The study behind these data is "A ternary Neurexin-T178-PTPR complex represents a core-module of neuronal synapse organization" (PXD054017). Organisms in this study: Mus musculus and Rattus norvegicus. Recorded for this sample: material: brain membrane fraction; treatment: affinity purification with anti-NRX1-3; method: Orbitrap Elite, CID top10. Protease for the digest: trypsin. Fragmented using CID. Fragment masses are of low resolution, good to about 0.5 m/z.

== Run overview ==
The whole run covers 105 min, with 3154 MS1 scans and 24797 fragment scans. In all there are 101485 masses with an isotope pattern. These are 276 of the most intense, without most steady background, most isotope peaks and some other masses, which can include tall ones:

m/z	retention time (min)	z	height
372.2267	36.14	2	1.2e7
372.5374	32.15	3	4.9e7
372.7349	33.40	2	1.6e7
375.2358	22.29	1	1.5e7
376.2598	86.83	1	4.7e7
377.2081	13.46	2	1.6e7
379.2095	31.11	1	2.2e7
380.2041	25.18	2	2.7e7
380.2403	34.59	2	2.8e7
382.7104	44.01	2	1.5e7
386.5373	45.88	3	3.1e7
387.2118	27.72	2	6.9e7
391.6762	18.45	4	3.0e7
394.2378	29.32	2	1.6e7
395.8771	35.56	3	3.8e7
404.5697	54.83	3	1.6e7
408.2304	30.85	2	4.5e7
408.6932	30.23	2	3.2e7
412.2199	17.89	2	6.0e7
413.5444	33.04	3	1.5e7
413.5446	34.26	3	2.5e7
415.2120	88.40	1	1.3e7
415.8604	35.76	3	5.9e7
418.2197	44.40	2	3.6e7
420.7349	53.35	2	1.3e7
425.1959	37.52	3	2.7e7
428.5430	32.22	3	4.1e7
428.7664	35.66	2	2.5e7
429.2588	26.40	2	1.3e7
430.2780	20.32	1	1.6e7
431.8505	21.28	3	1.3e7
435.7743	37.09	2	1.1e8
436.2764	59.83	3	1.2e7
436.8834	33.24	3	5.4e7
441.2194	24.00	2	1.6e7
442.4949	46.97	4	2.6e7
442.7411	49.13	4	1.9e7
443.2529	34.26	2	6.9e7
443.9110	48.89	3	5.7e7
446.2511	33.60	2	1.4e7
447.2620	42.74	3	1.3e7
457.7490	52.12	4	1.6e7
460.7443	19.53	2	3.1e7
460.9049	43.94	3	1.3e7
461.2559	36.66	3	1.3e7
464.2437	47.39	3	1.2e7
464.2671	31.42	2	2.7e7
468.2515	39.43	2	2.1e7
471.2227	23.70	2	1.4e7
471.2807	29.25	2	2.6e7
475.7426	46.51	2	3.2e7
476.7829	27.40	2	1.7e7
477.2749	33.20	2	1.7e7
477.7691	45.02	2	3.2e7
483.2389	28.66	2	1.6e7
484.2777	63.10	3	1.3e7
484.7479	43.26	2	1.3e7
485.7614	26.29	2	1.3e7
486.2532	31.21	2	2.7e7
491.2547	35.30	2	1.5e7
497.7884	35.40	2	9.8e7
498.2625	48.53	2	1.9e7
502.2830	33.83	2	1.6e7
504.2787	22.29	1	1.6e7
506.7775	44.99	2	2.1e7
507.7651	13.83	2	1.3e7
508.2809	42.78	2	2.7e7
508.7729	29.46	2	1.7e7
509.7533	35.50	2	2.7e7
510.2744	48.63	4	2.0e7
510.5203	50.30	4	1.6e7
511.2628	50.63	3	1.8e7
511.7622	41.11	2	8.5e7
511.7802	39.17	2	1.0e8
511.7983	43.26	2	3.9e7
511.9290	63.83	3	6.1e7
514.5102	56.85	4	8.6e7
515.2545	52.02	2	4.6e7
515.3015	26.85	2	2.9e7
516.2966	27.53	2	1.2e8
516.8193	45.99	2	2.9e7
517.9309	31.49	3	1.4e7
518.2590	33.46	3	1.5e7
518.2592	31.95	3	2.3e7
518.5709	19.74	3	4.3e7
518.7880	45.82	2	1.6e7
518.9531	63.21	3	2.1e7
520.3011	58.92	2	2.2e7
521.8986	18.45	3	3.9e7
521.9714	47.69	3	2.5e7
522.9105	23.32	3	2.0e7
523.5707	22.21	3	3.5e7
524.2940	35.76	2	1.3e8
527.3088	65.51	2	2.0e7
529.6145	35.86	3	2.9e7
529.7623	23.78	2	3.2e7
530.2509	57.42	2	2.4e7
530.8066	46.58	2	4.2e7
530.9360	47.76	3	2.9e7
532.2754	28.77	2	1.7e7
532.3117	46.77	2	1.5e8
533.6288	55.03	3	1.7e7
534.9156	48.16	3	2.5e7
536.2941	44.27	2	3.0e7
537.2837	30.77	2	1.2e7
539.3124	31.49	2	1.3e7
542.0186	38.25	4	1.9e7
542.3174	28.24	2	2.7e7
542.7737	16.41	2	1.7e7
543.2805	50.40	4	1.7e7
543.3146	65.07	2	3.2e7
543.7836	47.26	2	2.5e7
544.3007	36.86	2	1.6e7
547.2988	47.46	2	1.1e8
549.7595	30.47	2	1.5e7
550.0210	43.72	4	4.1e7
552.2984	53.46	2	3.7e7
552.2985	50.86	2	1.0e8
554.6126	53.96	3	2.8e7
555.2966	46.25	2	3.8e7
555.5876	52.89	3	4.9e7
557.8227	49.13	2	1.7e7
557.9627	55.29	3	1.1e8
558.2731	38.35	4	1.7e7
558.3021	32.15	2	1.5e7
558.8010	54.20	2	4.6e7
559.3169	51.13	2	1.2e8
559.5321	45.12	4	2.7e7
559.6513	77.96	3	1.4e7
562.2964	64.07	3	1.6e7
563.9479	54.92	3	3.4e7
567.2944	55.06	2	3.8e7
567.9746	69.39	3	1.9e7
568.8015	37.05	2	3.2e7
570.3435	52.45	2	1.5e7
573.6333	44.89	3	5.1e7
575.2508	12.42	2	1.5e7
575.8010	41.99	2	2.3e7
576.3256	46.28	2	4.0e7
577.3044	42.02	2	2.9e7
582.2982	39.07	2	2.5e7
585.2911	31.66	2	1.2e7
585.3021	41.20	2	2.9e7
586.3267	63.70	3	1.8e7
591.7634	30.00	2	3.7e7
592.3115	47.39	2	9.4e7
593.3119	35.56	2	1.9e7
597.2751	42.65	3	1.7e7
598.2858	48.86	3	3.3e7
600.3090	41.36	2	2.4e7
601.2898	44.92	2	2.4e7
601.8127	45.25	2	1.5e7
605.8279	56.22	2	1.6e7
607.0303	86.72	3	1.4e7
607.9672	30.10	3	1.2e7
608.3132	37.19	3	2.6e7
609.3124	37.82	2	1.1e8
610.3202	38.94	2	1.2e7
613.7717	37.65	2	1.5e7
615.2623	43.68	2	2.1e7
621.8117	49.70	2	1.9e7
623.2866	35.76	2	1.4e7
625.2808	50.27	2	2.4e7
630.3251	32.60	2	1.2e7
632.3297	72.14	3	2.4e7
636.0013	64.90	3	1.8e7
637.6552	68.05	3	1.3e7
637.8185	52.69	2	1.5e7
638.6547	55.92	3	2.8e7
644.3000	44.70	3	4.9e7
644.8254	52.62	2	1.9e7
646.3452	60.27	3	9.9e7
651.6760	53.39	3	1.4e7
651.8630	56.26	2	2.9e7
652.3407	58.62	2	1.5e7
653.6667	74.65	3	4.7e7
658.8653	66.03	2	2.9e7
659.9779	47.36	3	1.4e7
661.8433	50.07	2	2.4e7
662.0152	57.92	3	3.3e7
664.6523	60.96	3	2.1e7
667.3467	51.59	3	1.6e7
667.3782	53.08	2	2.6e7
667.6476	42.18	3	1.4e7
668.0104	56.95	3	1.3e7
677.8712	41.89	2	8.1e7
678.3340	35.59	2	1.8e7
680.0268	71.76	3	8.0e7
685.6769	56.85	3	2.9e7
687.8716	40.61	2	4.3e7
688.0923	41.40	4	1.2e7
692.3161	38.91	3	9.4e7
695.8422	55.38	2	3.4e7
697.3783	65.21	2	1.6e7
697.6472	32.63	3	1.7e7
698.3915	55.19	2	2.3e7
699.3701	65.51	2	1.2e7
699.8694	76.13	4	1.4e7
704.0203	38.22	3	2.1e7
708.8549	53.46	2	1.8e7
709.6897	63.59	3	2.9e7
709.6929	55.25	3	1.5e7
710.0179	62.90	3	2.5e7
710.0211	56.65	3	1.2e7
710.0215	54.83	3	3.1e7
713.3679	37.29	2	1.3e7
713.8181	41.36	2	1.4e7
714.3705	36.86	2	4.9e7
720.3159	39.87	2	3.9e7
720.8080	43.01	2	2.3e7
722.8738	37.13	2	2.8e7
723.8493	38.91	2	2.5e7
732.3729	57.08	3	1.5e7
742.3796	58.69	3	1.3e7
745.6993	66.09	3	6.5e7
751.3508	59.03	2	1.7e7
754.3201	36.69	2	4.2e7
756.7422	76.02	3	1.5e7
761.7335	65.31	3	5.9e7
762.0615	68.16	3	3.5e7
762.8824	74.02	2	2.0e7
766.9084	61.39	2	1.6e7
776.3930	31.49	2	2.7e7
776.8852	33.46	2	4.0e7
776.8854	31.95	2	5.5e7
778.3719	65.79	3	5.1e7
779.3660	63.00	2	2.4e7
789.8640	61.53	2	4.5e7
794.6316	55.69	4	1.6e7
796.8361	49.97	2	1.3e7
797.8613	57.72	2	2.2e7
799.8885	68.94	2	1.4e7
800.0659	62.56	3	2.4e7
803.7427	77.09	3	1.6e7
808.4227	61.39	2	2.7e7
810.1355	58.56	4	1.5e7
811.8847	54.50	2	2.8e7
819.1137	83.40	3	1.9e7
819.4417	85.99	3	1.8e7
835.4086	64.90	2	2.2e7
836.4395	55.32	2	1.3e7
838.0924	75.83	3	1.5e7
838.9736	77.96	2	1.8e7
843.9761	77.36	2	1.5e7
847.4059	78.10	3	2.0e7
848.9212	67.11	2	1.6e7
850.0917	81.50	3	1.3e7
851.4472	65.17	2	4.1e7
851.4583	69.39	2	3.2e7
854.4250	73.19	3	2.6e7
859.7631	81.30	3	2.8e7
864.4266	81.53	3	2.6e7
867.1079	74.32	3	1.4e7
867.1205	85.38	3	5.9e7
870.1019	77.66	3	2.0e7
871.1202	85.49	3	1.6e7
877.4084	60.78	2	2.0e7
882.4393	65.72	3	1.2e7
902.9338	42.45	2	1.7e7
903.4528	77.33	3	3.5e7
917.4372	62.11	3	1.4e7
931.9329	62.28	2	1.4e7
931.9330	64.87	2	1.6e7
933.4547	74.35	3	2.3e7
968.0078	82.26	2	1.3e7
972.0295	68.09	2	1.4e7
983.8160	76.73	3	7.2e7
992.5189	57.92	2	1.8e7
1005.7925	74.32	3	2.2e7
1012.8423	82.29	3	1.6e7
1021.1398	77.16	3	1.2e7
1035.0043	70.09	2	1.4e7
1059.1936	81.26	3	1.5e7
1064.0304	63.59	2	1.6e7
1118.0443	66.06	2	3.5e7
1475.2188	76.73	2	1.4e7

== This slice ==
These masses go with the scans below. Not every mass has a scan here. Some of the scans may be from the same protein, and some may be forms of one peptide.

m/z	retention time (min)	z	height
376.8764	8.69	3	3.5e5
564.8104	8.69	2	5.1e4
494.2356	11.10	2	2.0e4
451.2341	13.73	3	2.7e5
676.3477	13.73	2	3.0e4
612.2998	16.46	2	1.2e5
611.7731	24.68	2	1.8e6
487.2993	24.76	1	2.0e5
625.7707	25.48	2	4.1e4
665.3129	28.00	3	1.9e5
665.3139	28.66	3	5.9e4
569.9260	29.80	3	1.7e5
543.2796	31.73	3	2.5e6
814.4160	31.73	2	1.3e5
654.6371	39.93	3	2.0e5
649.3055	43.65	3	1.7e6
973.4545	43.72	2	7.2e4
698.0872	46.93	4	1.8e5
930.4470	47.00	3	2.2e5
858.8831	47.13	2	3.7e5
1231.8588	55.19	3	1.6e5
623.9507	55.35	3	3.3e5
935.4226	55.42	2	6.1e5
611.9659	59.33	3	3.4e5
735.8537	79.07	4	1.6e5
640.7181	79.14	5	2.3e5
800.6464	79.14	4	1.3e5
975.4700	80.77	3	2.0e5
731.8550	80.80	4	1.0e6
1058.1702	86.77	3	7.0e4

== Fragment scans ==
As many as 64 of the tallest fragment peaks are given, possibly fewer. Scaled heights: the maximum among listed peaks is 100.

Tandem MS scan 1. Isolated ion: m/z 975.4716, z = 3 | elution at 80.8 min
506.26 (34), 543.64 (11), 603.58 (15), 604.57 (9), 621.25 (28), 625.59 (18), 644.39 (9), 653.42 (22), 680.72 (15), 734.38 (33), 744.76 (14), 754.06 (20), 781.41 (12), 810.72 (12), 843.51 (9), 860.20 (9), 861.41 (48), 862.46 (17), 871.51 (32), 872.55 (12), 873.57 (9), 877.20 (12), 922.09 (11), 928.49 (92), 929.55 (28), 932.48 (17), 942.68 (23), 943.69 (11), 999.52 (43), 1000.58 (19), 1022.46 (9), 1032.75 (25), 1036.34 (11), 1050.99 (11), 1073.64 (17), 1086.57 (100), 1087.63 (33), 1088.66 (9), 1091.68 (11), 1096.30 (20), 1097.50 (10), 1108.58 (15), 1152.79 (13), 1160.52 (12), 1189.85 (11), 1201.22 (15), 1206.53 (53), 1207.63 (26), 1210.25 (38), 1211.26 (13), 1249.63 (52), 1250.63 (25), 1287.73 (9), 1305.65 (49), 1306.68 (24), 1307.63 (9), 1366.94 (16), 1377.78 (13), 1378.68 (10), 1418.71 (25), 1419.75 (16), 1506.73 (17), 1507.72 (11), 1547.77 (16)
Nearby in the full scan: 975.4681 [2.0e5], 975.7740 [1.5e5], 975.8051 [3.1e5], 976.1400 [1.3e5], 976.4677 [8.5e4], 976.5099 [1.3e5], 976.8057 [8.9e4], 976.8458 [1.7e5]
Peak assignments:
506.26	y(4)
621.25	y(5)
734.38	y(6)
871.51	y(7)
928.49	y(8)
999.52	y(9)
1086.57	y(10)
1249.63	y(11)
1377.78	y(12)
1506.73	y(13)
754.06	y(13)++
810.72	y(14)++
860.20	y(15)++
1032.75	y(18)++
861.41	b(7)
1091.68	b(9)
1206.53	b(10)
1305.65	b(11)
653.42	b(11)++
1418.71	b(12)
1547.77	b(13)
1096.30	b(19)++
1152.79	b(20)++
1210.25	b(21)++
843.51	b(7)-H2O
1201.22	b(21)-H2O++
932.48	a(8) or y(24)+++
862.46	b(7) isotope
872.55	y(7) isotope
929.55	y(8) isotope
1000.58	y(9) isotope
1087.63	y(10) isotope
1207.63	b(10) isotope
1250.63	y(11) isotope
1306.68	b(11) isotope
1378.68	y(12) isotope
1419.75	b(12) isotope
1507.72	y(13) isotope
Best candidate: ESLRPYDVMDVIEQYSAGHLDMLSR [0.99]
Source protein: Isoform 13 of Potassium voltage-gated channel subfamily KQT member 2 (Kcnq2, Q9Z351-13) (or a close relative)

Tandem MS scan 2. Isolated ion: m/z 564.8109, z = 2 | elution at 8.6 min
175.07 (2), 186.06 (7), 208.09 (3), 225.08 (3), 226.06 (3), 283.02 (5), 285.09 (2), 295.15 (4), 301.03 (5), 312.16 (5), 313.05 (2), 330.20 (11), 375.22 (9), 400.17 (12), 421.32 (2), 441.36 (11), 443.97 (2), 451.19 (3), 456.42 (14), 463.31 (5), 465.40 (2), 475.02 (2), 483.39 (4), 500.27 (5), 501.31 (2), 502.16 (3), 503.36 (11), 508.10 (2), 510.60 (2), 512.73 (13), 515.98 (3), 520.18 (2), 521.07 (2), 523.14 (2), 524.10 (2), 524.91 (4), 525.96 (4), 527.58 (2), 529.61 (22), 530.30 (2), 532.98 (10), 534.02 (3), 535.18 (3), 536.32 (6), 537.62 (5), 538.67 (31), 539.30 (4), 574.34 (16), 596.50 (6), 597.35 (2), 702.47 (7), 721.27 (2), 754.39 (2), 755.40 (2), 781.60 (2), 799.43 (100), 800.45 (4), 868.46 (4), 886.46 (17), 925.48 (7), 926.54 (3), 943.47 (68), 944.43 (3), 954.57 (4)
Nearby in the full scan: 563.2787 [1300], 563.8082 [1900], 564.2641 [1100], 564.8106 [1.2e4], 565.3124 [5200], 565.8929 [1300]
Peak assignments:
175.07	y(1)
375.22	y(3)
503.36	y(4)
574.34	y(5)
702.47	y(6)
799.43	y(7)
400.17	y(7)++
886.46	y(8)
943.47	y(9)
536.32	y(10)++
186.06	b(2)
330.20	b(4)
754.39	b(8)
954.57	b(10)
868.46	y(8)-H2O
925.48	y(9)-H2O
225.08	b(3)-H2O
226.06	b(3)-NH3
312.16	b(4)-H2O
800.45	y(7) isotope
944.43	y(9) isotope
Best candidate: GKGSPQAQTVR [0.99]
Source protein: Isoform 13 of Potassium voltage-gated channel subfamily KQT member 2 (Kcnq2, Q9Z351-13) (or a close relative)

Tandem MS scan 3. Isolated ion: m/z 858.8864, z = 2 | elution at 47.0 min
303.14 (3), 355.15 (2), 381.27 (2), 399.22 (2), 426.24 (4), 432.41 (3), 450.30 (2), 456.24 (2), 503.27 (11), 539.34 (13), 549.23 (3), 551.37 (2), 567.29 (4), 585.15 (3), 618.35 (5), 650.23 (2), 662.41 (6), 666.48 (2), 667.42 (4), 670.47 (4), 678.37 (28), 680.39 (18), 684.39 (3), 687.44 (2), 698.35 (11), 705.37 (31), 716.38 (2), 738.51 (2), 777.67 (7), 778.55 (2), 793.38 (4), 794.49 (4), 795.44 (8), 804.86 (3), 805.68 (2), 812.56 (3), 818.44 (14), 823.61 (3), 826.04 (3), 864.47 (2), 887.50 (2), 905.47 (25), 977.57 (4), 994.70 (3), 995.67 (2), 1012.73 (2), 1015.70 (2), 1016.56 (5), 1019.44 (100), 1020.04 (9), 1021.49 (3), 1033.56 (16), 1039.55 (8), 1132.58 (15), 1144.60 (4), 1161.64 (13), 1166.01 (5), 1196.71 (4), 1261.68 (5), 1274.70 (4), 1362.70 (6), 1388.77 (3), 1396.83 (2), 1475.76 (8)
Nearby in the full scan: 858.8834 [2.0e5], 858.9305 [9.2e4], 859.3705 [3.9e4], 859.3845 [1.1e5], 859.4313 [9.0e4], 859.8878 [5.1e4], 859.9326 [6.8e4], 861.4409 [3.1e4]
Peak assignments:
678.37	y(6)
793.38	y(7)
1019.44	y(9)
1132.58	y(10)
1261.68	y(11)
1362.70	y(12)
355.15	b(4)
456.24	b(5)
698.35	b(7)
795.44	b(8)
1039.55	b(10)
905.47	y(8)-NH3
567.29	b(6)-H2O
680.39	b(7)-H2O
1021.49	b(10)-H2O
670.47	a(7)
Best candidate: GPAETELPEDPSMMGR [0.90]
Source protein: Isoform 13 of Potassium voltage-gated channel subfamily KQT member 2 (Kcnq2, Q9Z351-13) (or a close relative)

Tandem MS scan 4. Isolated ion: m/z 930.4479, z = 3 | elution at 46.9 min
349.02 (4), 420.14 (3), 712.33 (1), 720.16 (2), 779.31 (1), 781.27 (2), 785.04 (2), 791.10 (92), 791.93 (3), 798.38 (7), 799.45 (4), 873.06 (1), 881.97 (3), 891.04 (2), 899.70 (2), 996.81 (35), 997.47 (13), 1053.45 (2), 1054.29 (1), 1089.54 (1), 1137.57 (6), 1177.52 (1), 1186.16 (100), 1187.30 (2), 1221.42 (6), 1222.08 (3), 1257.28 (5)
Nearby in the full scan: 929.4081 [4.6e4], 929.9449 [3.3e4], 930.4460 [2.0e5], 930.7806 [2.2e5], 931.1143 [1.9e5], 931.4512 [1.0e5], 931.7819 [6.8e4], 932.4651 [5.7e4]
Peak assignments:
996.81	y(17)++
1053.45	y(18)++
1221.42	y(22)++
349.02	b(3)
420.14	b(4)
798.38	b(8)
791.10	y(21)+++ or y(13)-H2O++
799.45	b(8) isotope
Best candidate: NYAAPPAIPPAQC(cam)PPSTSWQQSHQR [0.90]
Source protein: Isoform 13 of Potassium voltage-gated channel subfamily KQT member 2 (Kcnq2, Q9Z351-13) (or a close relative)

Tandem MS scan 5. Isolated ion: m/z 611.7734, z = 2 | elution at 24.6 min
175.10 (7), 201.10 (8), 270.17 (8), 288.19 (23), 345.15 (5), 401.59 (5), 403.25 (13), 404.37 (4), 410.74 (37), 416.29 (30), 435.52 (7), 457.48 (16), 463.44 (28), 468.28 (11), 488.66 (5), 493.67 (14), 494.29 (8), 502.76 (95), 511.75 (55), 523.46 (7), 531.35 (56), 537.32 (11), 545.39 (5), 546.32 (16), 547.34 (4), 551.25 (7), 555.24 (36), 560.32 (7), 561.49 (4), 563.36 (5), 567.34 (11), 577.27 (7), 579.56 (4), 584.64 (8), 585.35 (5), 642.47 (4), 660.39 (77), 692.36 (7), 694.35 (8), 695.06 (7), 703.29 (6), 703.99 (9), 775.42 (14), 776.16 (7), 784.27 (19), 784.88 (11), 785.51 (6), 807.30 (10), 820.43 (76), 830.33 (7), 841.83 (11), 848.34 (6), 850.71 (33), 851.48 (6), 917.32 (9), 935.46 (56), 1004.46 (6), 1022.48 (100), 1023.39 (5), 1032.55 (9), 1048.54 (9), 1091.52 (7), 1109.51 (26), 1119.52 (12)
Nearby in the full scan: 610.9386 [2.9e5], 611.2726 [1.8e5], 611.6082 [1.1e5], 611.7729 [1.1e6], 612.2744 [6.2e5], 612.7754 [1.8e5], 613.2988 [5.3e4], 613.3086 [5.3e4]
Peak assignments:
175.10	y(1)
416.29	y(3)
531.35	y(4)
660.39	y(5)
820.43	y(6)
410.74	y(6)++
935.46	y(7)
468.28	y(7)++
1022.48	y(8)
511.75	y(8)++
1109.51	y(9)
555.24	y(9)++
201.10	b(2)
403.25	b(4)
563.36	b(5)
692.36	b(6)
807.30	b(7)
1048.54	b(9)
642.47	y(5)-H2O
1004.46	y(8)-H2O
502.76	y(8)-H2O++
1091.52	y(9)-H2O
270.17	b(3)-H2O
545.39	b(5)-H2O
917.32	b(8)-H2O
288.19	b(3) or y(2)
404.37	b(4) isotope
1023.39	y(8) isotope
Best candidate: LSSDC(cam)EDQIR [0.99]
Source protein: Golgi apparatus protein 1 (Glg1, Q61543)

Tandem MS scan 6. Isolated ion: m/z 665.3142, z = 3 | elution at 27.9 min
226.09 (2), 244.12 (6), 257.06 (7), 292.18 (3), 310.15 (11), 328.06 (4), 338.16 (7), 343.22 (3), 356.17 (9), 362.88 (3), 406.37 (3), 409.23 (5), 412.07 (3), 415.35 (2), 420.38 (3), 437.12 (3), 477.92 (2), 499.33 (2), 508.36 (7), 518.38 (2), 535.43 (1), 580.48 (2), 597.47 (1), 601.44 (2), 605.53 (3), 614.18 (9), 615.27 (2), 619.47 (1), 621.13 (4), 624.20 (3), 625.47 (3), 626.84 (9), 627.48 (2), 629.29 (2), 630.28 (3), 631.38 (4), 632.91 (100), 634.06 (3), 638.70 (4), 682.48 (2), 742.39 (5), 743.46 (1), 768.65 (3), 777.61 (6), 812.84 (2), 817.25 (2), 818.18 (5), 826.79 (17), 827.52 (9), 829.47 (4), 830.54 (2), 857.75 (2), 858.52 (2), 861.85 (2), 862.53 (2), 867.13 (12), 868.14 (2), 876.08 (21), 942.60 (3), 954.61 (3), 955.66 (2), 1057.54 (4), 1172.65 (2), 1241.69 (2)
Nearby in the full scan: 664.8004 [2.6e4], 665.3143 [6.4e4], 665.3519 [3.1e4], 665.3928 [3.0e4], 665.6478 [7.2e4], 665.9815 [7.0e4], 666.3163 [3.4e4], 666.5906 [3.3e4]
Peak assignments:
343.22	y(3)
626.84	y(11)++
827.52	y(15)++
499.33	b(5)
614.18	b(6)
742.39	b(7)
829.47	b(8)
942.60	b(9)
1057.54	b(10)
1172.65	b(11)
420.38	y(8)-H3PO4++
954.61	y(9)-H3PO4
477.92	y(9)-H3PO4++
1241.69	b(12)-H3PO4
777.61	b(15)-H3PO4++
867.13	b(16)-H2O++ or y(16)-H2O++
876.08	b(16)++ or y(16)++
632.91	parent-H3PO4+++
615.27	b(6) isotope
743.46	b(7) isotope
830.54	b(8) isotope
955.66	y(9)-H3PO4 isotope
Best candidate: RSPSADQSLDDS(ph)PSKVPK [0.95] / RSPSADQSLDDSPS(ph)KVPK [0.05]
Source protein: Isoform 13 of Potassium voltage-gated channel subfamily KQT member 2 (Kcnq2, Q9Z351-13) (or a close relative)

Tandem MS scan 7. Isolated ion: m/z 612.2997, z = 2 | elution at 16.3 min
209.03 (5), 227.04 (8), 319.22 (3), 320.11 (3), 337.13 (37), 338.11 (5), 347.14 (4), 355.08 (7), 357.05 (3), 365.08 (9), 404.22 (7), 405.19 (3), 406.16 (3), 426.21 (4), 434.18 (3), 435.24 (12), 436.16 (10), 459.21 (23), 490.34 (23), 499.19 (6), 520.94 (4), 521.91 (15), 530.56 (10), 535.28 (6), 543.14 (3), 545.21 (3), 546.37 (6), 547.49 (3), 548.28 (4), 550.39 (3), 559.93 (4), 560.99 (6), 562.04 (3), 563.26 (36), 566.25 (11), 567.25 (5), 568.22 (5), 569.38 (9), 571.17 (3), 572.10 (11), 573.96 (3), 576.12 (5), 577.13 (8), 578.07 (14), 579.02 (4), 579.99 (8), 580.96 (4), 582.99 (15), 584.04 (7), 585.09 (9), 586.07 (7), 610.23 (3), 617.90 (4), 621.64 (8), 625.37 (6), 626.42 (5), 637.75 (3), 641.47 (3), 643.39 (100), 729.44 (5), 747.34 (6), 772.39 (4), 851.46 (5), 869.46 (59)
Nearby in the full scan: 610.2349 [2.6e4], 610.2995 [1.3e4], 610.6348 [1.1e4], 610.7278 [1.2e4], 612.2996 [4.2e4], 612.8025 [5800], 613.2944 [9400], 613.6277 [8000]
Peak assignments:
459.21	y(4)
643.39	y(6)
772.39	y(7)
869.46	y(8)
227.04	b(2)
355.08	b(3)
625.37	y(6)-H2O
851.46	y(8)-H2O
490.34	y(9)-H2O++
209.03	b(2)-H2O
337.13	b(3)-H2O
434.18	b(4)-H2O
563.26	b(5)-H2O
747.34	b(7)-H2O
435.24	b(4)-NH3 or y(8)++
Best candidate: EPQPEPSPSQK [0.99]
Source protein: Isoform 13 of Potassium voltage-gated channel subfamily KQT member 2 (Kcnq2, Q9Z351-13) (or a close relative)

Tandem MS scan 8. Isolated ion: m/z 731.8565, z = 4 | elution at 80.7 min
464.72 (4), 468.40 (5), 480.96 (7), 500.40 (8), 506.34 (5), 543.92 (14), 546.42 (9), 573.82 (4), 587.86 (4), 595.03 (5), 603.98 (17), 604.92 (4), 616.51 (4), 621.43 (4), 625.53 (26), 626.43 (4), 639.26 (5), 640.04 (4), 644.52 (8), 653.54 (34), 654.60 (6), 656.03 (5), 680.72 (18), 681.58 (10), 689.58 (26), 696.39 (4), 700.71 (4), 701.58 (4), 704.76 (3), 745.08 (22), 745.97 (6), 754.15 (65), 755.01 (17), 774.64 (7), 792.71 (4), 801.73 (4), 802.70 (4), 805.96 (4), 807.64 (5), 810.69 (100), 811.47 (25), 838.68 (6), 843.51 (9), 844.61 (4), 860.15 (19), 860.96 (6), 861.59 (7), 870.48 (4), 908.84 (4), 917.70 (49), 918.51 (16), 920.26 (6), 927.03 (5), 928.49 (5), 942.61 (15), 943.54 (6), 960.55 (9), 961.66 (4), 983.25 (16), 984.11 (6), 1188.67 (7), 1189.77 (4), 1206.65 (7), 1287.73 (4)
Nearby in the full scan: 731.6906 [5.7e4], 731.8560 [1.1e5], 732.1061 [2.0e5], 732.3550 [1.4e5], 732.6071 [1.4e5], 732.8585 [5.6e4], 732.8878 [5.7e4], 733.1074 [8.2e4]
Same neutral mass as scan 1, in a different charge state and at about the same time. Recurring here: scan 1's b(10), b(11)++, y(4), y(5), y(8), y(13)++, y(14)++ and y(15)++.
Peak assignments:
506.34	y(4)
621.43	y(5)
928.49	y(8)
543.92	y(10)++
625.53	y(11)++
689.58	y(12)++
754.15	y(13)++
810.69	y(14)++
860.15	y(15)++
983.25	y(17)++
861.59	b(7)
960.55	b(8)
546.42	b(9)++
1206.65	b(10)
603.98	b(10)++
653.54	b(11)++
745.08	y(13)-H2O++
843.51	b(7)-H2O
942.61	b(8)-H2O
680.72	y(12)-H2O++ or y(12)-NH3++
917.70	y(16)++ or b(24)+++
844.61	b(7)-H2O isotope
961.66	b(8) isotope
Best candidate: ESLRPYDVMDVIEQYSAGHLDMLSR [0.99]
Source protein: Isoform 13 of Potassium voltage-gated channel subfamily KQT member 2 (Kcnq2, Q9Z351-13) (or a close relative)

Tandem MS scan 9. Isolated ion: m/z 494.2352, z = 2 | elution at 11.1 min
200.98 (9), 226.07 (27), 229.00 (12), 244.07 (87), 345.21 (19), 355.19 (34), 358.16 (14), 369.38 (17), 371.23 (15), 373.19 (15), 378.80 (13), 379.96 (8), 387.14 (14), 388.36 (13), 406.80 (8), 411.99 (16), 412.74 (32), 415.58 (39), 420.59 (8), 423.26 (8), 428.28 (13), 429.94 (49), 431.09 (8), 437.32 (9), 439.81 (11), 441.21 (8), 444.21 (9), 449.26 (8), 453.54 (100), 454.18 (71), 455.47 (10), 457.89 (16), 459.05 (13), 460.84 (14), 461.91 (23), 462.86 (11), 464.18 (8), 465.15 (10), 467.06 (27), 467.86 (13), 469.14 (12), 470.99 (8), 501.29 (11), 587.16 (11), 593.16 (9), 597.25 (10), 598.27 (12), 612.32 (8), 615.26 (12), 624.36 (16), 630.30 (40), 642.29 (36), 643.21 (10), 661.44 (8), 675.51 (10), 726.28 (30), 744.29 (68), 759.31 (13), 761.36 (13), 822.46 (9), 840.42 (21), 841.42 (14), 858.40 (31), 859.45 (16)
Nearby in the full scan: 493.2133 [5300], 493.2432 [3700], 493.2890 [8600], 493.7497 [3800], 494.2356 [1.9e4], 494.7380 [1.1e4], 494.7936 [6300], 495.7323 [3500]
Peak assignments:
244.07	y(2)
373.19	y(3)
501.29	y(4)
630.30	y(5)
759.31	y(6)
415.58	y(7)++
229.00	b(2)
358.16	b(3)
615.26	b(5)
744.29	b(6)
226.07	y(2)-H2O
612.32	y(5)-H2O
406.80	y(7)-H2O++
469.14	b(4)-H2O
597.25	b(5)-H2O
598.27	b(5)-NH3
726.28	b(6)-H2O
200.98	a(2)
Best candidate: (fo)-EAEEKEPK [0.70]
Source protein: Golgi apparatus protein 1 (Glg1, Q61543), if the peptide is right

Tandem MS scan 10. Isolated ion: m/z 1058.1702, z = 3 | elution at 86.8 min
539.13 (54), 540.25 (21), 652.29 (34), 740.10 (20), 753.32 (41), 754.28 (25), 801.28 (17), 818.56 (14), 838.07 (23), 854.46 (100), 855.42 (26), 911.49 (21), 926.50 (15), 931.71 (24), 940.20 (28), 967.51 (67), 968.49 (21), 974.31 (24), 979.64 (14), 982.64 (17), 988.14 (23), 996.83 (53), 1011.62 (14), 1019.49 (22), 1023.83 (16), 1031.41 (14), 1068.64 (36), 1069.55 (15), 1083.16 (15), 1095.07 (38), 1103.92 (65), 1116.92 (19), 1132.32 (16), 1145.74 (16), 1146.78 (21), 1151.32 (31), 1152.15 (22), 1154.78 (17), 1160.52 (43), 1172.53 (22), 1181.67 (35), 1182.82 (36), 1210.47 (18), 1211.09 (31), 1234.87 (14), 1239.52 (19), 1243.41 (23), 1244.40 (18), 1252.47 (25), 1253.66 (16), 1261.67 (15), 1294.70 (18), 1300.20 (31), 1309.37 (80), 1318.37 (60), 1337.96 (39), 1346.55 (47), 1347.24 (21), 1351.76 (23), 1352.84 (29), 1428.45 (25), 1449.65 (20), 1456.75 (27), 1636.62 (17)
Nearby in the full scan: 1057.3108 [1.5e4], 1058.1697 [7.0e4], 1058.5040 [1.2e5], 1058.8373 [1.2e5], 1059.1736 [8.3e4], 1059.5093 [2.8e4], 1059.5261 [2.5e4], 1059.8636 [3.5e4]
Peak assignments:
539.13	y(5)
652.29	y(6)
753.32	y(7)
854.46	y(8)
967.51	y(9)
1068.64	y(10)
1181.67	y(11)
1294.70	y(12)
1351.76	y(13)
1449.65	b(13)
818.56	b(14)++
911.49	b(15)++
940.20	b(16)++
1103.92	b(19)++
1160.52	b(20)++
1210.47	b(21)++
1346.55	b(24)++
754.28	y(7) isotope
855.42	y(8) isotope
968.49	y(9) isotope
1069.55	y(10) isotope
Best candidate: GENDHFDTYADALWWGLITLTTIGYGDK [0.99]
Source protein: Isoform 13 of Potassium voltage-gated channel subfamily KQT member 2 (Kcnq2, Q9Z351-13) (or a close relative)

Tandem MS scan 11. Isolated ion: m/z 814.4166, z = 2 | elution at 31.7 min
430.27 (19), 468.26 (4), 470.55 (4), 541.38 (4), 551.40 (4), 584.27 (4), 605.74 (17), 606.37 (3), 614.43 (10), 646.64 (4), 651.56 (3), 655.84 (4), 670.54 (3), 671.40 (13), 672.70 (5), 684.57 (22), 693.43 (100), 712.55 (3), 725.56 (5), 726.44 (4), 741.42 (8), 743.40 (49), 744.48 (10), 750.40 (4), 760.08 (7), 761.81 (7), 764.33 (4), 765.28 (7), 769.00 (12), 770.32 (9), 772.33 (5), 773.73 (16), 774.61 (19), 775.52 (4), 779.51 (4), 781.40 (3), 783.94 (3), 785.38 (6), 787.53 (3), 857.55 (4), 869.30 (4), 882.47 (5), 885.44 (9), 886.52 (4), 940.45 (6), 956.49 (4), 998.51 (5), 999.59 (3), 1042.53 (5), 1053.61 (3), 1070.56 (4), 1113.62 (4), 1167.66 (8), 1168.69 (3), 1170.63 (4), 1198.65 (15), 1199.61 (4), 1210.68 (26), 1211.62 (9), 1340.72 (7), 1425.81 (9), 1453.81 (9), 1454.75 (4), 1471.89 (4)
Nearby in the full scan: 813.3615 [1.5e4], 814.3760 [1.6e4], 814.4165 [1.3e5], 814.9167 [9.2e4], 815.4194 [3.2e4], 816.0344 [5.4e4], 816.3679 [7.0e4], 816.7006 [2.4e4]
Peak assignments:
430.27	y(4)
743.40	y(7)
614.43	y(11)++
693.43	y(13)++
885.44	b(8)
1198.65	b(11)
1340.72	b(13)
1453.81	b(14)
882.47	y(8)-NH3
1042.53	y(9)-NH3
1113.62	y(10)-NH3
1210.68	y(11)-NH3
684.57	y(13)-H2O++
551.40	b(6)-H2O
1170.63	a(11)
1425.81	a(14)
744.48	y(7) isotope
886.52	b(8) isotope
1199.61	b(11) isotope
1211.62	y(11)-NH3 isotope
1454.75	b(14) isotope
Best candidate: LEGTPAC(cam)RPSEAALR [0.99]
Source protein: Isoform 13 of Potassium voltage-gated channel subfamily KQT member 2 (Kcnq2, Q9Z351-13) (or a close relative)

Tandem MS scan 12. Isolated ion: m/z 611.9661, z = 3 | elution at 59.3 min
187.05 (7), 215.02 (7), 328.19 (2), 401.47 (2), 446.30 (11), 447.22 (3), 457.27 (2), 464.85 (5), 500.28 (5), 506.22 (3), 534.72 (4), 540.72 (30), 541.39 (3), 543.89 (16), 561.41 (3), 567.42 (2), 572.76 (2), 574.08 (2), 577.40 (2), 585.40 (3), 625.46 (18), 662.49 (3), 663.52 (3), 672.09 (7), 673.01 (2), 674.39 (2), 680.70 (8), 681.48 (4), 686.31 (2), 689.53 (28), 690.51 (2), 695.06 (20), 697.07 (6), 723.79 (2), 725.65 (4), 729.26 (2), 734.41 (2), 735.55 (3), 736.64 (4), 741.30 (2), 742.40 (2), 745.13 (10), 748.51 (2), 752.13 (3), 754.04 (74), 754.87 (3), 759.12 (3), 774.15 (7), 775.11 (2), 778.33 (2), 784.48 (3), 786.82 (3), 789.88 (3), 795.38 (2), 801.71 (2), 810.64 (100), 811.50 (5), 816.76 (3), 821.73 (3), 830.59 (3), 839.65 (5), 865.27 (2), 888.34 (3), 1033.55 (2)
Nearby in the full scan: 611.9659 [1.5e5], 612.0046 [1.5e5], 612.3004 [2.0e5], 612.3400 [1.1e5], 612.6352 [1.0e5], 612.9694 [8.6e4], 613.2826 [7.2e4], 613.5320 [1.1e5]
Compared with scan 1, the neutral mass is about 1090.52 Da lighter. Shared peaks include that scan's y(4), y(6), y(13)++ and y(14)++. Moved by the same mass: scan 1's b(11) to 215.02 (b(2) here), b(12) to 328.19 (b(3) here), b(13) to 457.27 (b(4) here).
Peak assignments:
506.22	y(4)
734.41	y(6)
464.85	y(8)++
500.28	y(9)++
543.89	y(10)++
625.46	y(11)++
689.53	y(12)++
754.04	y(13)++
810.64	y(14)++
540.72	y(14)+++
215.02	b(2)
328.19	b(3)
457.27	b(4)
585.40	b(5)
748.51	b(6)
830.59	b(15)++
745.13	y(13)-H2O++
187.05	a(2)
680.70	y(12)-H2O++ or y(12)-NH3++
Best candidate: DVIEQYSAGHLDMLSR [0.99]
Source protein: Isoform 13 of Potassium voltage-gated channel subfamily KQT member 2 (Kcnq2, Q9Z351-13) (or a close relative)

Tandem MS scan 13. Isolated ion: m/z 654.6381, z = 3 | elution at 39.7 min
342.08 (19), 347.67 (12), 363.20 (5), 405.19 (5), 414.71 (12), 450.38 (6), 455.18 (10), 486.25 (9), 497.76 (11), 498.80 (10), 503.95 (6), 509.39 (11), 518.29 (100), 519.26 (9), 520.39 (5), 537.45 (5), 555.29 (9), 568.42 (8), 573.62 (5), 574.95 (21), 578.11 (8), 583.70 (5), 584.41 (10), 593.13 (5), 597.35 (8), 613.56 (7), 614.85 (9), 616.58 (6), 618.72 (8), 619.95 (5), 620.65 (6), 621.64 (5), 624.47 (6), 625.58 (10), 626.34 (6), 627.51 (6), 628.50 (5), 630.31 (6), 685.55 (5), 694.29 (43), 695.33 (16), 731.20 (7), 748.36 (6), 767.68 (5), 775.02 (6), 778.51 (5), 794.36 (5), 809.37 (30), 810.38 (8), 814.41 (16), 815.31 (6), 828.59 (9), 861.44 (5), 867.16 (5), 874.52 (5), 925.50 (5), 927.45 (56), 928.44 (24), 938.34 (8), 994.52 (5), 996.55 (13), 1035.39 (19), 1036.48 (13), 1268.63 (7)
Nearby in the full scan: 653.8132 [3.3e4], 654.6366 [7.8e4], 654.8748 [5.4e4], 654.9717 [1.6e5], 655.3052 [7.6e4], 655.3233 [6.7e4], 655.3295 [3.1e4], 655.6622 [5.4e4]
Peak assignments:
363.20	y(3)
597.35	y(5)
694.29	y(6)
347.67	y(6)++
809.37	y(7)
405.19	y(7)++
938.34	y(8)
1035.39	y(9)
518.29	y(9)++
574.95	y(10)++
455.18	b(5)
584.41	b(6)
814.41	b(8)
927.45	b(9)
1268.63	b(12)
509.39	y(9)-H2O++
630.31	y(11)-H2O++
695.33	y(6) isotope
810.38	y(7) isotope
815.31	b(8) isotope
928.44	b(9) isotope
1036.48	y(9) isotope
Best candidate: TKGPAETELPEDPSM(ox)MGR [0.85] / TKGPAETELPEDPSMM(ox)GR [0.15]
Source protein: Isoform 13 of Potassium voltage-gated channel subfamily KQT member 2 (Kcnq2, Q9Z351-13) (or a close relative)

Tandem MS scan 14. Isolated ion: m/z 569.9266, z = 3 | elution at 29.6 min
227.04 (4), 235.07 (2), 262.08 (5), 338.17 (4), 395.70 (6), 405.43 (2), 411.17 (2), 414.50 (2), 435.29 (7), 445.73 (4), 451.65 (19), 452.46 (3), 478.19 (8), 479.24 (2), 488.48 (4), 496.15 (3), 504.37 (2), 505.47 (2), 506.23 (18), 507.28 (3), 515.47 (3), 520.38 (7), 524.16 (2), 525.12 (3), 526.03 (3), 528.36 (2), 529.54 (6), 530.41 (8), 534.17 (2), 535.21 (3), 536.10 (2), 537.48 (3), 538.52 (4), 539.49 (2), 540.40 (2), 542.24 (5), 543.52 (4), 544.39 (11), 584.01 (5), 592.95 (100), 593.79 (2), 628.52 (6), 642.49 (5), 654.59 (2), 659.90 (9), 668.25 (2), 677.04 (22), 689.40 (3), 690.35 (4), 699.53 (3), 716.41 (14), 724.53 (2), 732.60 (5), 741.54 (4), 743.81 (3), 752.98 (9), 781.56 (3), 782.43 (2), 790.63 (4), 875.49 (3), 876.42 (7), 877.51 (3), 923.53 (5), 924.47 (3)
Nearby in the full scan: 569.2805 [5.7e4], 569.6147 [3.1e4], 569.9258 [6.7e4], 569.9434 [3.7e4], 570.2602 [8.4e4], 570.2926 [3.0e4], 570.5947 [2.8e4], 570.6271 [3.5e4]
Peak assignments:
262.08	y(2)
506.23	y(4)
690.35	y(6)
592.95	y(10)++
677.04	y(12)++
451.65	y(12)+++
227.04	b(2)
524.16	b(5)
544.39	y(9)++ or b(10)-H2O++
507.28	y(4) isotope
Best candidate: EPEPAPPYHSPEDSR [0.99]
Source protein: Isoform 13 of Potassium voltage-gated channel subfamily KQT member 2 (Kcnq2, Q9Z351-13) (or a close relative)

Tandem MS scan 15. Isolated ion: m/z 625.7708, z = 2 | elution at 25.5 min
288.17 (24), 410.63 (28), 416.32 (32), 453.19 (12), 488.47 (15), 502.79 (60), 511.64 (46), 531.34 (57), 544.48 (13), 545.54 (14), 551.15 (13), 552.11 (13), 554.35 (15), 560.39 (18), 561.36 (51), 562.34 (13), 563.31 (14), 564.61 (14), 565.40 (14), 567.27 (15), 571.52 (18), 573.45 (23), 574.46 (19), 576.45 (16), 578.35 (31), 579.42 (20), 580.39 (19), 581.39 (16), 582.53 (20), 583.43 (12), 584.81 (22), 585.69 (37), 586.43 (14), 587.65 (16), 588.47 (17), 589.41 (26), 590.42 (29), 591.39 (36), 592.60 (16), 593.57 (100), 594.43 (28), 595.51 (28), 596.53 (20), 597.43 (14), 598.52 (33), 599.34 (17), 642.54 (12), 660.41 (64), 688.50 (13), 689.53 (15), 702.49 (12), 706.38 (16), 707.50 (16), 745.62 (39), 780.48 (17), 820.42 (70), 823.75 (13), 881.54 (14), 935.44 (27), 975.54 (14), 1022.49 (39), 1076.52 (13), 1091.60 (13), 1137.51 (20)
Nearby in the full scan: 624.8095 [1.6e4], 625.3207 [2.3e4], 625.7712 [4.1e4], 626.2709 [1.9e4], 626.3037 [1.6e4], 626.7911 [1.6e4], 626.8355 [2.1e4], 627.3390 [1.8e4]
Compared with scan 5, this peptide measures about 27.99 Da heavier. Recurring here: scan 5's y(3), y(4), y(5), y(6), y(7), y(8) and y(8)++. Shifted by that mass: scan 5's b(5) to 591.39, b(9) to 1076.52, y(9) to 1137.51.
Peak assignments:
416.32	y(3)
531.34	y(4)
660.41	y(5)
820.42	y(6)
935.44	y(7)
1022.49	y(8)
511.64	y(8)++
1137.51	y(9)
591.39	b(5)
1076.52	b(9)
563.31	a(5)
288.17	a(3) or y(2)
Best candidate: LS(fo)SDC(cam)EDQIR [0.50] / (fo)-LSSDC(cam)EDQIR [0.40]
Source protein: Golgi apparatus protein 1 (Glg1, Q61543)

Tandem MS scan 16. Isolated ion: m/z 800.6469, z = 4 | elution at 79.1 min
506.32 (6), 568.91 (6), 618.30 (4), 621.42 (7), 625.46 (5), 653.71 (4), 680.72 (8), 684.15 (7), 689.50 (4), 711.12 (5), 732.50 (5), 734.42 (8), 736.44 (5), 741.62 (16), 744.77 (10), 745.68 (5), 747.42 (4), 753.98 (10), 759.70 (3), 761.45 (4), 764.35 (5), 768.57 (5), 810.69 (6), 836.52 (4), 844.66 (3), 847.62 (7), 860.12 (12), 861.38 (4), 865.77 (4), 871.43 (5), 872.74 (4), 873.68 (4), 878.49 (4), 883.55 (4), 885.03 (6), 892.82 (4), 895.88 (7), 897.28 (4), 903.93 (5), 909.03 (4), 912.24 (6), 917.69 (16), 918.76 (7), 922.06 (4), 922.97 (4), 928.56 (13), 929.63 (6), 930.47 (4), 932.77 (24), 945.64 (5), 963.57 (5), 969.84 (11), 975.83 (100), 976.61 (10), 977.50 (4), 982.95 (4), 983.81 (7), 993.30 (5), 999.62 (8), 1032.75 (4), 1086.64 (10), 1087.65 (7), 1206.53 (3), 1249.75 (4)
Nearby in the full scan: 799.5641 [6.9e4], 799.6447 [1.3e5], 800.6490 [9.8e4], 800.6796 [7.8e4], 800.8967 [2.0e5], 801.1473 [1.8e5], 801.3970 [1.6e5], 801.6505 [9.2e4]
Relative to scan 8, the neutral mass is about 275.16 Da heavier. The peaks in common include scan 8's y(4), y(5), y(8), y(13)++ and y(15)++. Moved by the same mass, divided by the ion's charge: that scan's b(10)++ to 741.62 (b(12)++ here).
Peak assignments:
506.32	y(4)
621.42	y(5)
928.56	y(8)
999.62	y(9)
1086.64	y(10)
1249.75	y(11)
753.98	y(13)++
860.12	y(15)++
917.69	y(16)++
1032.75	y(18)++
932.77	y(24)+++
761.45	b(6)
741.62	b(12)++
847.62	b(14)++
969.84	y(25)-H2O+++ or y(25)-NH3+++
975.83	y(25)+++ or b(16)++
929.63	y(8) isotope
1087.65	y(10) isotope
Best candidate: FKESLRPYDVMDVIEQYSAGHLDMLSR [0.99]
Source protein: Isoform 13 of Potassium voltage-gated channel subfamily KQT member 2 (Kcnq2, Q9Z351-13) (or a close relative)

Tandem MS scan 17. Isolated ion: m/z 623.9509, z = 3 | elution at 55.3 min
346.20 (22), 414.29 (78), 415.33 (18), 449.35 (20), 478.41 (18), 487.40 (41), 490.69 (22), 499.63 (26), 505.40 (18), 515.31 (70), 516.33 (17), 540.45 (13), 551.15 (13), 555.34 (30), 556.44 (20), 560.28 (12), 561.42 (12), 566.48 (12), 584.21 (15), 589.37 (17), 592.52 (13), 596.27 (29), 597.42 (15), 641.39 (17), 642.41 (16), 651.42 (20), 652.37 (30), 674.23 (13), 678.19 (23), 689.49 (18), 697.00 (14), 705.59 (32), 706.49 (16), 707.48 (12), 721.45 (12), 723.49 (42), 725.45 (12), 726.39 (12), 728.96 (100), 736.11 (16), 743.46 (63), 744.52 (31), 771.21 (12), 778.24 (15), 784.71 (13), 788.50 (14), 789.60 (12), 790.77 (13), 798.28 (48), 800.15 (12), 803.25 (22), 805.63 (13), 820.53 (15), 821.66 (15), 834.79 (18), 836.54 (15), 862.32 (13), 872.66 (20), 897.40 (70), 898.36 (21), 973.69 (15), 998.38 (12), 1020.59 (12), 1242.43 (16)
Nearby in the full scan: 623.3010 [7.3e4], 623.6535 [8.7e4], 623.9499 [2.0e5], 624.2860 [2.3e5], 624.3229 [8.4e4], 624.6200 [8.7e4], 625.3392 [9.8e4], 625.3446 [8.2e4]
Peak assignments:
414.29	y(4)
515.31	y(5)
743.46	y(7)
973.69	y(9)
487.40	y(9)++
798.28	b(6)
897.40	b(7)
998.38	b(8)
499.63	b(8)++
1242.43	b(10)
728.96	b(12)++
862.32	b(15)++
725.45	y(7)-H2O
726.39	y(7)-NH3
490.69	b(8)-H2O++
555.34	b(9)-H2O++
415.33	y(4) isotope
516.33	y(5) isotope
744.52	y(7) isotope
898.36	b(7) isotope
Best candidate: SC(cam)NC(cam)EFVTEDLTPGLK [0.99]
Source protein: Isoform 13 of Potassium voltage-gated channel subfamily KQT member 2 (Kcnq2, Q9Z351-13) (or a close relative)

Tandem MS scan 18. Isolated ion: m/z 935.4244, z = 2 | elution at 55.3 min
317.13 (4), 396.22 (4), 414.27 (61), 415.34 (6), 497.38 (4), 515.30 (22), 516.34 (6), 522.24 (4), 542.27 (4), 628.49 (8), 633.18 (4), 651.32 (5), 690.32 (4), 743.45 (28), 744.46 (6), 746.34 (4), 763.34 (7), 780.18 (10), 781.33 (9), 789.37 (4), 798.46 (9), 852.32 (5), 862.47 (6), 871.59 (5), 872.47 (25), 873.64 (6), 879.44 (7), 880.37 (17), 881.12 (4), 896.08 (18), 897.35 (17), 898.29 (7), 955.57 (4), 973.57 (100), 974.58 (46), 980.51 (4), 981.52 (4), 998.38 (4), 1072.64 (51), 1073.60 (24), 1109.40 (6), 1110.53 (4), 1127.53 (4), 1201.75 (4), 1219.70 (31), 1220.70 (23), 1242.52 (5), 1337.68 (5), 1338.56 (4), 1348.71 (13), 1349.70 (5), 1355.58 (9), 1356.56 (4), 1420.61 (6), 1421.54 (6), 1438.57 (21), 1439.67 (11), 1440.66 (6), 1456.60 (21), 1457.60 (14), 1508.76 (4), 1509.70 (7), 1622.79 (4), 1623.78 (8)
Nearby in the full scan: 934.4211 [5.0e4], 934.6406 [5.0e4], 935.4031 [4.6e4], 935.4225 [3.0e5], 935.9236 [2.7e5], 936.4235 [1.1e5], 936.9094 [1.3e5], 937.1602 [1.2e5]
The same neutral mass as scan 17, in a different charge state and at about the same time. Shared peaks include scan 17's b(6), b(7), b(8), b(10), y(4), y(5), y(7) and y(9).
Peak assignments:
317.13	y(3)
414.27	y(4)
515.30	y(5)
628.49	y(6)
743.45	y(7)
872.47	y(8)
973.57	y(9)
1072.64	y(10)
1219.70	y(11)
1348.71	y(12)
1508.76	y(13)
1622.79	y(14)
522.24	b(4)
651.32	b(5)
798.46	b(6)
897.35	b(7)
998.38	b(8)
1127.53	b(9)
1242.52	b(10)
1355.58	b(11)
1456.60	b(12)
396.22	y(4)-H2O
497.38	y(5)-H2O
955.57	y(9)-H2O
1201.75	y(11)-H2O
633.18	b(5)-H2O
780.18	b(6)-H2O
879.44	b(7)-H2O
880.37	b(7)-NH3
980.51	b(8)-H2O
981.52	b(8)-NH3
1109.40	b(9)-H2O
1337.68	b(11)-H2O
1438.57	b(12)-H2O
415.34	y(4) isotope
516.34	y(5) isotope
744.46	y(7) isotope
873.64	y(8) isotope
898.29	b(7) isotope
974.58	y(9) isotope
1073.60	y(10) isotope
1220.70	y(11) isotope
1349.70	y(12) isotope
1356.56	b(11) isotope
1439.67	b(12)-H2O isotope
1457.60	b(12) isotope
Best candidate: SC(cam)NC(cam)EFVTEDLTPGLK [0.99]
Source protein: Isoform 13 of Potassium voltage-gated channel subfamily KQT member 2 (Kcnq2, Q9Z351-13) (or a close relative)

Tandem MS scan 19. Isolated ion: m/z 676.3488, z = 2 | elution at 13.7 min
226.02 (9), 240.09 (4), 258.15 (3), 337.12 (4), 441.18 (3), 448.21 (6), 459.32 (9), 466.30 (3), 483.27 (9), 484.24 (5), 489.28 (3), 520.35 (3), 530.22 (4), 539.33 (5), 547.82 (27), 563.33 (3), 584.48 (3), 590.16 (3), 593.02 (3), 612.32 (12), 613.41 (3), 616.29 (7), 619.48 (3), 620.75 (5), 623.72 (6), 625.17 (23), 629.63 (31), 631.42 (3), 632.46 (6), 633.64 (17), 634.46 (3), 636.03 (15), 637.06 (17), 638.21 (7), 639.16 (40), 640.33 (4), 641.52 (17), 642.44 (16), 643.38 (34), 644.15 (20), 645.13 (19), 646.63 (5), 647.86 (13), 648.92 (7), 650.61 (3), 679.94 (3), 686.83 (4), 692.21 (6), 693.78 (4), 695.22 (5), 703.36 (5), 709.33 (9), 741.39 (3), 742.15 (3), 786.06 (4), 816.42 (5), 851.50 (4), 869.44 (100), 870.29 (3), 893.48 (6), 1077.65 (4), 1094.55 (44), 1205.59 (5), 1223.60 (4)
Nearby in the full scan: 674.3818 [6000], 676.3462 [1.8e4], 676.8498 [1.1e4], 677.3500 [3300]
Compared with scan 7, the neutral mass is about 128.10 Da heavier. The peaks in common include scan 7's y(4), y(6) and y(8). Shifted by that mass: that scan's b(3) to 483.27 (b(4) here).
Peak assignments:
459.32	y(4)
643.38	y(6)
869.44	y(8)
1094.55	y(10)
547.82	y(10)++
1223.60	y(11)
612.32	y(11)++
483.27	b(4)
709.33	b(6)
893.48	b(8)
441.18	y(4)-H2O
851.50	y(8)-H2O
240.09	b(2)-H2O
337.12	b(3)-H2O
466.30	b(4)-NH3
563.33	b(5)-NH3
870.29	y(8) isotope
Best candidate: KEPQPEPSPSQK [0.99]
Source protein: Isoform 13 of Potassium voltage-gated channel subfamily KQT member 2 (Kcnq2, Q9Z351-13) (or a close relative)

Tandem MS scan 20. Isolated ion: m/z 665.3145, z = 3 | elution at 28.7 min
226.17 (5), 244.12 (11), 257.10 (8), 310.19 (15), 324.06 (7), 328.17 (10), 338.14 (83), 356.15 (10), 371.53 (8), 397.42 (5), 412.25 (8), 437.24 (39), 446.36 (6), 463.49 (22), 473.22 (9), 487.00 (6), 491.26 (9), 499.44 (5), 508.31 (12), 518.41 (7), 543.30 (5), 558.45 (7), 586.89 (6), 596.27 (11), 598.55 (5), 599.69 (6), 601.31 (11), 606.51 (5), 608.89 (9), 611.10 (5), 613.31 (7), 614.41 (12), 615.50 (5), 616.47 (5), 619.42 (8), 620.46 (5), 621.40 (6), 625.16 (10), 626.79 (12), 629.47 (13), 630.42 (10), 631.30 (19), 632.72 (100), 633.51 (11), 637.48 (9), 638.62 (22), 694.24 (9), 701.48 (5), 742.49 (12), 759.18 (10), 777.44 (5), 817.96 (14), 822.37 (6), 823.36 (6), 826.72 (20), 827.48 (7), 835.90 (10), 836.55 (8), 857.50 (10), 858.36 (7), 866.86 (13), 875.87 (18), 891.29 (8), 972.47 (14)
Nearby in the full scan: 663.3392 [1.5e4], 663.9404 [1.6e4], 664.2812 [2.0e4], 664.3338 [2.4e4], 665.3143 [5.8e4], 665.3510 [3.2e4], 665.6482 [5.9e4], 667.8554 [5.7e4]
Peak assignments: no ion series assigned
Best candidate: no confident match

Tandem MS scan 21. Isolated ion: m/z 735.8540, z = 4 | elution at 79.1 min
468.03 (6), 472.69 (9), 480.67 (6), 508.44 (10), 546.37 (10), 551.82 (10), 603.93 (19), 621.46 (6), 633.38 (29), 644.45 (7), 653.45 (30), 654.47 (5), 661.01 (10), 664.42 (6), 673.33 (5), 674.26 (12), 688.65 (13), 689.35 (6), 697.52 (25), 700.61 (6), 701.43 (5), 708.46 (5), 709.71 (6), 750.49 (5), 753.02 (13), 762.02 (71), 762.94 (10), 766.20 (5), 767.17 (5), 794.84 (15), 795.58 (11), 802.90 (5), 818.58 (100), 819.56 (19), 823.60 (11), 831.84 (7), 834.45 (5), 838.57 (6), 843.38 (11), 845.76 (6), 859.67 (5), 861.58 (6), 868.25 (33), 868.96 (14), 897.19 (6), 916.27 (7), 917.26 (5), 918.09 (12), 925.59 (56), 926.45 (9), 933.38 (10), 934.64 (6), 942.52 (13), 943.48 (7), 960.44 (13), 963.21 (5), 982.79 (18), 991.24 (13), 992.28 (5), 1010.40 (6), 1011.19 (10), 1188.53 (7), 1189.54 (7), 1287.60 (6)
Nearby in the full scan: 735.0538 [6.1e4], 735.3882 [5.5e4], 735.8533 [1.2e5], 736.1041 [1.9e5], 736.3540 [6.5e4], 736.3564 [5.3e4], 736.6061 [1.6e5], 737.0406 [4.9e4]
Compared with scan 8, this peptide measures about 15.99 Da heavier. Shared peaks include scan 8's b(7), b(8), b(10)++ and b(11)++. Shifted by that mass, divided by the ion's charge: scan 8's y(10)++ to 551.82, y(11)++ to 633.38, y(12)++ to 697.52, y(13)++ to 762.02, y(14)++ to 818.58.
Peak assignments:
750.49	y(6)
472.69	y(8)++
551.82	y(10)++
633.38	y(11)++
697.52	y(12)++
762.02	y(13)++
818.58	y(14)++
868.25	y(15)++
925.59	y(16)++
991.24	y(17)++
661.01	y(17)+++
861.58	b(7)
960.44	b(8)
603.93	b(10)++
653.45	b(11)++
838.57	b(14)++
753.02	y(13)-H2O++
843.38	b(7)-H2O
942.52	b(8)-H2O
1188.53	b(10)-H2O
1287.60	b(11)-H2O
508.44	y(9)++ or y(13)+++
546.37	b(9)++ or y(14)+++
Best candidate: ESLRPYDVMDVIEQYSAGHLDM(ox)LSR [0.99]
Source protein: Isoform 13 of Potassium voltage-gated channel subfamily KQT member 2 (Kcnq2, Q9Z351-13) (or a close relative)

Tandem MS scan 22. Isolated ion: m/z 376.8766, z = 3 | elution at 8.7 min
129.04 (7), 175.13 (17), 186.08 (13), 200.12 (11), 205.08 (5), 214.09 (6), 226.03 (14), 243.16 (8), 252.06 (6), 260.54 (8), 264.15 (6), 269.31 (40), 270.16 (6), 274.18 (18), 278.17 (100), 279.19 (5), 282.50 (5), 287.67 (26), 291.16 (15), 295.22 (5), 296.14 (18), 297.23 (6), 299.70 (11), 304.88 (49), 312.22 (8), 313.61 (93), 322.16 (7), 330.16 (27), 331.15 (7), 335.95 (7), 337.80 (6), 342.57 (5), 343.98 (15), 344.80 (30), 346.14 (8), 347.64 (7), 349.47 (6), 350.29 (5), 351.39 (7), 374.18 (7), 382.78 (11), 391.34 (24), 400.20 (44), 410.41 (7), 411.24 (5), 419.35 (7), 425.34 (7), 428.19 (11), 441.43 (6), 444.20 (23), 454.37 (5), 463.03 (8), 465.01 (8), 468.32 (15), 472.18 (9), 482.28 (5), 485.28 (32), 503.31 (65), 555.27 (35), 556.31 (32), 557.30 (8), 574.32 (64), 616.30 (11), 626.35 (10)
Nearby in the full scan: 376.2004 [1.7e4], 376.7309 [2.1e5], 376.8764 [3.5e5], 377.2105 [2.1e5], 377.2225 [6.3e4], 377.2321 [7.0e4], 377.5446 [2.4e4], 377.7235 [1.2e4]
The same neutral mass as scan 2, at another charge and at about the same time. Shared peaks include scan 2's b(2), b(4), y(1), y(4), y(5) and y(7)++.
Peak assignments:
175.13	y(1)
274.18	y(2)
503.31	y(4)
574.32	y(5)
287.67	y(5)++
400.20	y(7)++
444.20	y(8)++
472.18	y(9)++
186.08	b(2)
243.16	b(3)
330.16	b(4)
214.09	b(5)++
555.27	b(6)
278.17	b(6)++
626.35	b(7)
313.61	b(7)++
428.19	b(9)++
391.34	y(7)-H2O++
312.22	b(4)-H2O
269.31	b(6)-H2O++
304.88	b(7)-H2O++
Best candidate: GKGSPQAQTVR [0.99]
Source protein: Isoform 13 of Potassium voltage-gated channel subfamily KQT member 2 (Kcnq2, Q9Z351-13) (or a close relative)

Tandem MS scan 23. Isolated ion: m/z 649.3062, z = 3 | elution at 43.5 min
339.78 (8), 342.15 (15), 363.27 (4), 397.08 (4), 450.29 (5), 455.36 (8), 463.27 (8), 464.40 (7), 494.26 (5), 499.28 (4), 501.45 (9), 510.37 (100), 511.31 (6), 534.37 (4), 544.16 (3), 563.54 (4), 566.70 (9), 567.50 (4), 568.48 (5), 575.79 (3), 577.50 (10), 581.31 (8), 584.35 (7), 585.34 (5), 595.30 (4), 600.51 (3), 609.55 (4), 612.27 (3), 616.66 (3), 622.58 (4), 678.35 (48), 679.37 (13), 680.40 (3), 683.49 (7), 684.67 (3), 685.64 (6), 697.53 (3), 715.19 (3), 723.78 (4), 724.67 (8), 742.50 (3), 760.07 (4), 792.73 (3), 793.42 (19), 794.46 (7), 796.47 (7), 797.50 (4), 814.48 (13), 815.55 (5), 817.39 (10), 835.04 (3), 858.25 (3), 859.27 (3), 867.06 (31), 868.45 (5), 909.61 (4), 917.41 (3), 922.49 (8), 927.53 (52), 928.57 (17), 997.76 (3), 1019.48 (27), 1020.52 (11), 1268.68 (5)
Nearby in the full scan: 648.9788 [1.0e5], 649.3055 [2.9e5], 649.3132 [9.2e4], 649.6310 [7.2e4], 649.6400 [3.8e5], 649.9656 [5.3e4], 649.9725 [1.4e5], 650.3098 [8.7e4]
Compared with scan 13, this peptide measures about 16.00 Da lighter. Shared peaks include that scan's b(5), b(6), b(8), b(9), b(12) and y(3). Shifted by that mass: scan 13's y(5) to 581.31, y(6) to 678.35, y(7) to 793.42, y(8) to 922.49, y(9) to 1019.48.
Peak assignments:
363.27	y(3)
494.26	y(4)
581.31	y(5)
678.35	y(6)
793.42	y(7)
922.49	y(8)
1019.48	y(9)
510.37	y(9)++
566.70	y(10)++
455.36	b(5)
584.35	b(6)
814.48	b(8)
927.53	b(9)
577.50	b(11)++
1268.68	b(12)
683.49	b(13)++
501.45	y(9)-H2O++
796.47	b(8)-H2O
679.37	y(6) isotope
794.46	y(7) isotope
815.55	b(8) isotope
928.57	b(9) isotope
1020.52	y(9) isotope
Best candidate: TKGPAETELPEDPSMMGR [0.99]
Source protein: Isoform 13 of Potassium voltage-gated channel subfamily KQT member 2 (Kcnq2, Q9Z351-13) (or a close relative)

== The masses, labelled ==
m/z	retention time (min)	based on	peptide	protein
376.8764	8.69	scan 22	GKGSPQAQTVR	Kcnq2 (or a close relative)
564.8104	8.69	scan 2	GKGSPQAQTVR	Kcnq2 (or a close relative)
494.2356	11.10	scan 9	(fo)-EAEEKEPK (uncertain)	Glg1, if the peptide is right
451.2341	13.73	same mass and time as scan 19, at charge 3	KEPQPEPSPSQK	Kcnq2 (or a close relative)
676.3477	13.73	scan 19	KEPQPEPSPSQK	Kcnq2 (or a close relative)
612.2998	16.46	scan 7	EPQPEPSPSQK	Kcnq2 (or a close relative)
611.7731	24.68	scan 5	LSSDC(cam)EDQIR	Glg1
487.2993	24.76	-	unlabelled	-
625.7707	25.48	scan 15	LS(fo)SDC(cam)EDQIR (site uncertain)	Glg1
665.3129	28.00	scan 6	RSPSADQSLDDS(ph)PSKVPK (site uncertain)	Kcnq2 (or a close relative)
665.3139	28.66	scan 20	unlabelled	-
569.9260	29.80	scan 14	EPEPAPPYHSPEDSR	Kcnq2 (or a close relative)
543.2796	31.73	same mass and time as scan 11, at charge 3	LEGTPAC(cam)RPSEAALR	Kcnq2 (or a close relative)
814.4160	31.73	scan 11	LEGTPAC(cam)RPSEAALR	Kcnq2 (or a close relative)
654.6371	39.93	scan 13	TKGPAETELPEDPSM(ox)MGR (site uncertain)	Kcnq2 (or a close relative)
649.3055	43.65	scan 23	TKGPAETELPEDPSMMGR	Kcnq2 (or a close relative)
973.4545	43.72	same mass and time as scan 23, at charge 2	TKGPAETELPEDPSMMGR	Kcnq2 (or a close relative)
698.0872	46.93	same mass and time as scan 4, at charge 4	NYAAPPAIPPAQC(cam)PPSTSWQQSHQR	Kcnq2 (or a close relative)
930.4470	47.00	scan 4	NYAAPPAIPPAQC(cam)PPSTSWQQSHQR	Kcnq2 (or a close relative)
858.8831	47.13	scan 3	GPAETELPEDPSMMGR	Kcnq2 (or a close relative)
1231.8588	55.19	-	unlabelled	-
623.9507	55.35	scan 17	SC(cam)NC(cam)EFVTEDLTPGLK	Kcnq2 (or a close relative)
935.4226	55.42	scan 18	SC(cam)NC(cam)EFVTEDLTPGLK	Kcnq2 (or a close relative)
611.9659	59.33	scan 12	DVIEQYSAGHLDMLSR	Kcnq2 (or a close relative)
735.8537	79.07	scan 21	ESLRPYDVMDVIEQYSAGHLDM(ox)LSR	Kcnq2 (or a close relative)
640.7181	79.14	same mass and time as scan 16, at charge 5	FKESLRPYDVMDVIEQYSAGHLDMLSR	Kcnq2 (or a close relative)
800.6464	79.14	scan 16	FKESLRPYDVMDVIEQYSAGHLDMLSR	Kcnq2 (or a close relative)
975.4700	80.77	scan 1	ESLRPYDVMDVIEQYSAGHLDMLSR	Kcnq2 (or a close relative)
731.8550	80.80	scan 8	ESLRPYDVMDVIEQYSAGHLDMLSR	Kcnq2 (or a close relative)
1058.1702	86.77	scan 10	GENDHFDTYADALWWGLITLTTIGYGDK	Kcnq2 (or a close relative)

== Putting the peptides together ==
- Scans 1, 2, 3, 4, 6, 7, 8, 10, 11, 12, 13, 14, 16, 17, 18, 19, 21, 22 and 23: 14 peptides of Isoform 13 of Potassium voltage-gated channel subfamily KQT member 2 (Kcnq2, Q9Z351-13). These scans cover residues 256-283, 407-418, 436-464, 505-520, 538-564, 588-605, 646-660, 683-707 and 748-762 of its 852 residues. Each could also come from a close relative.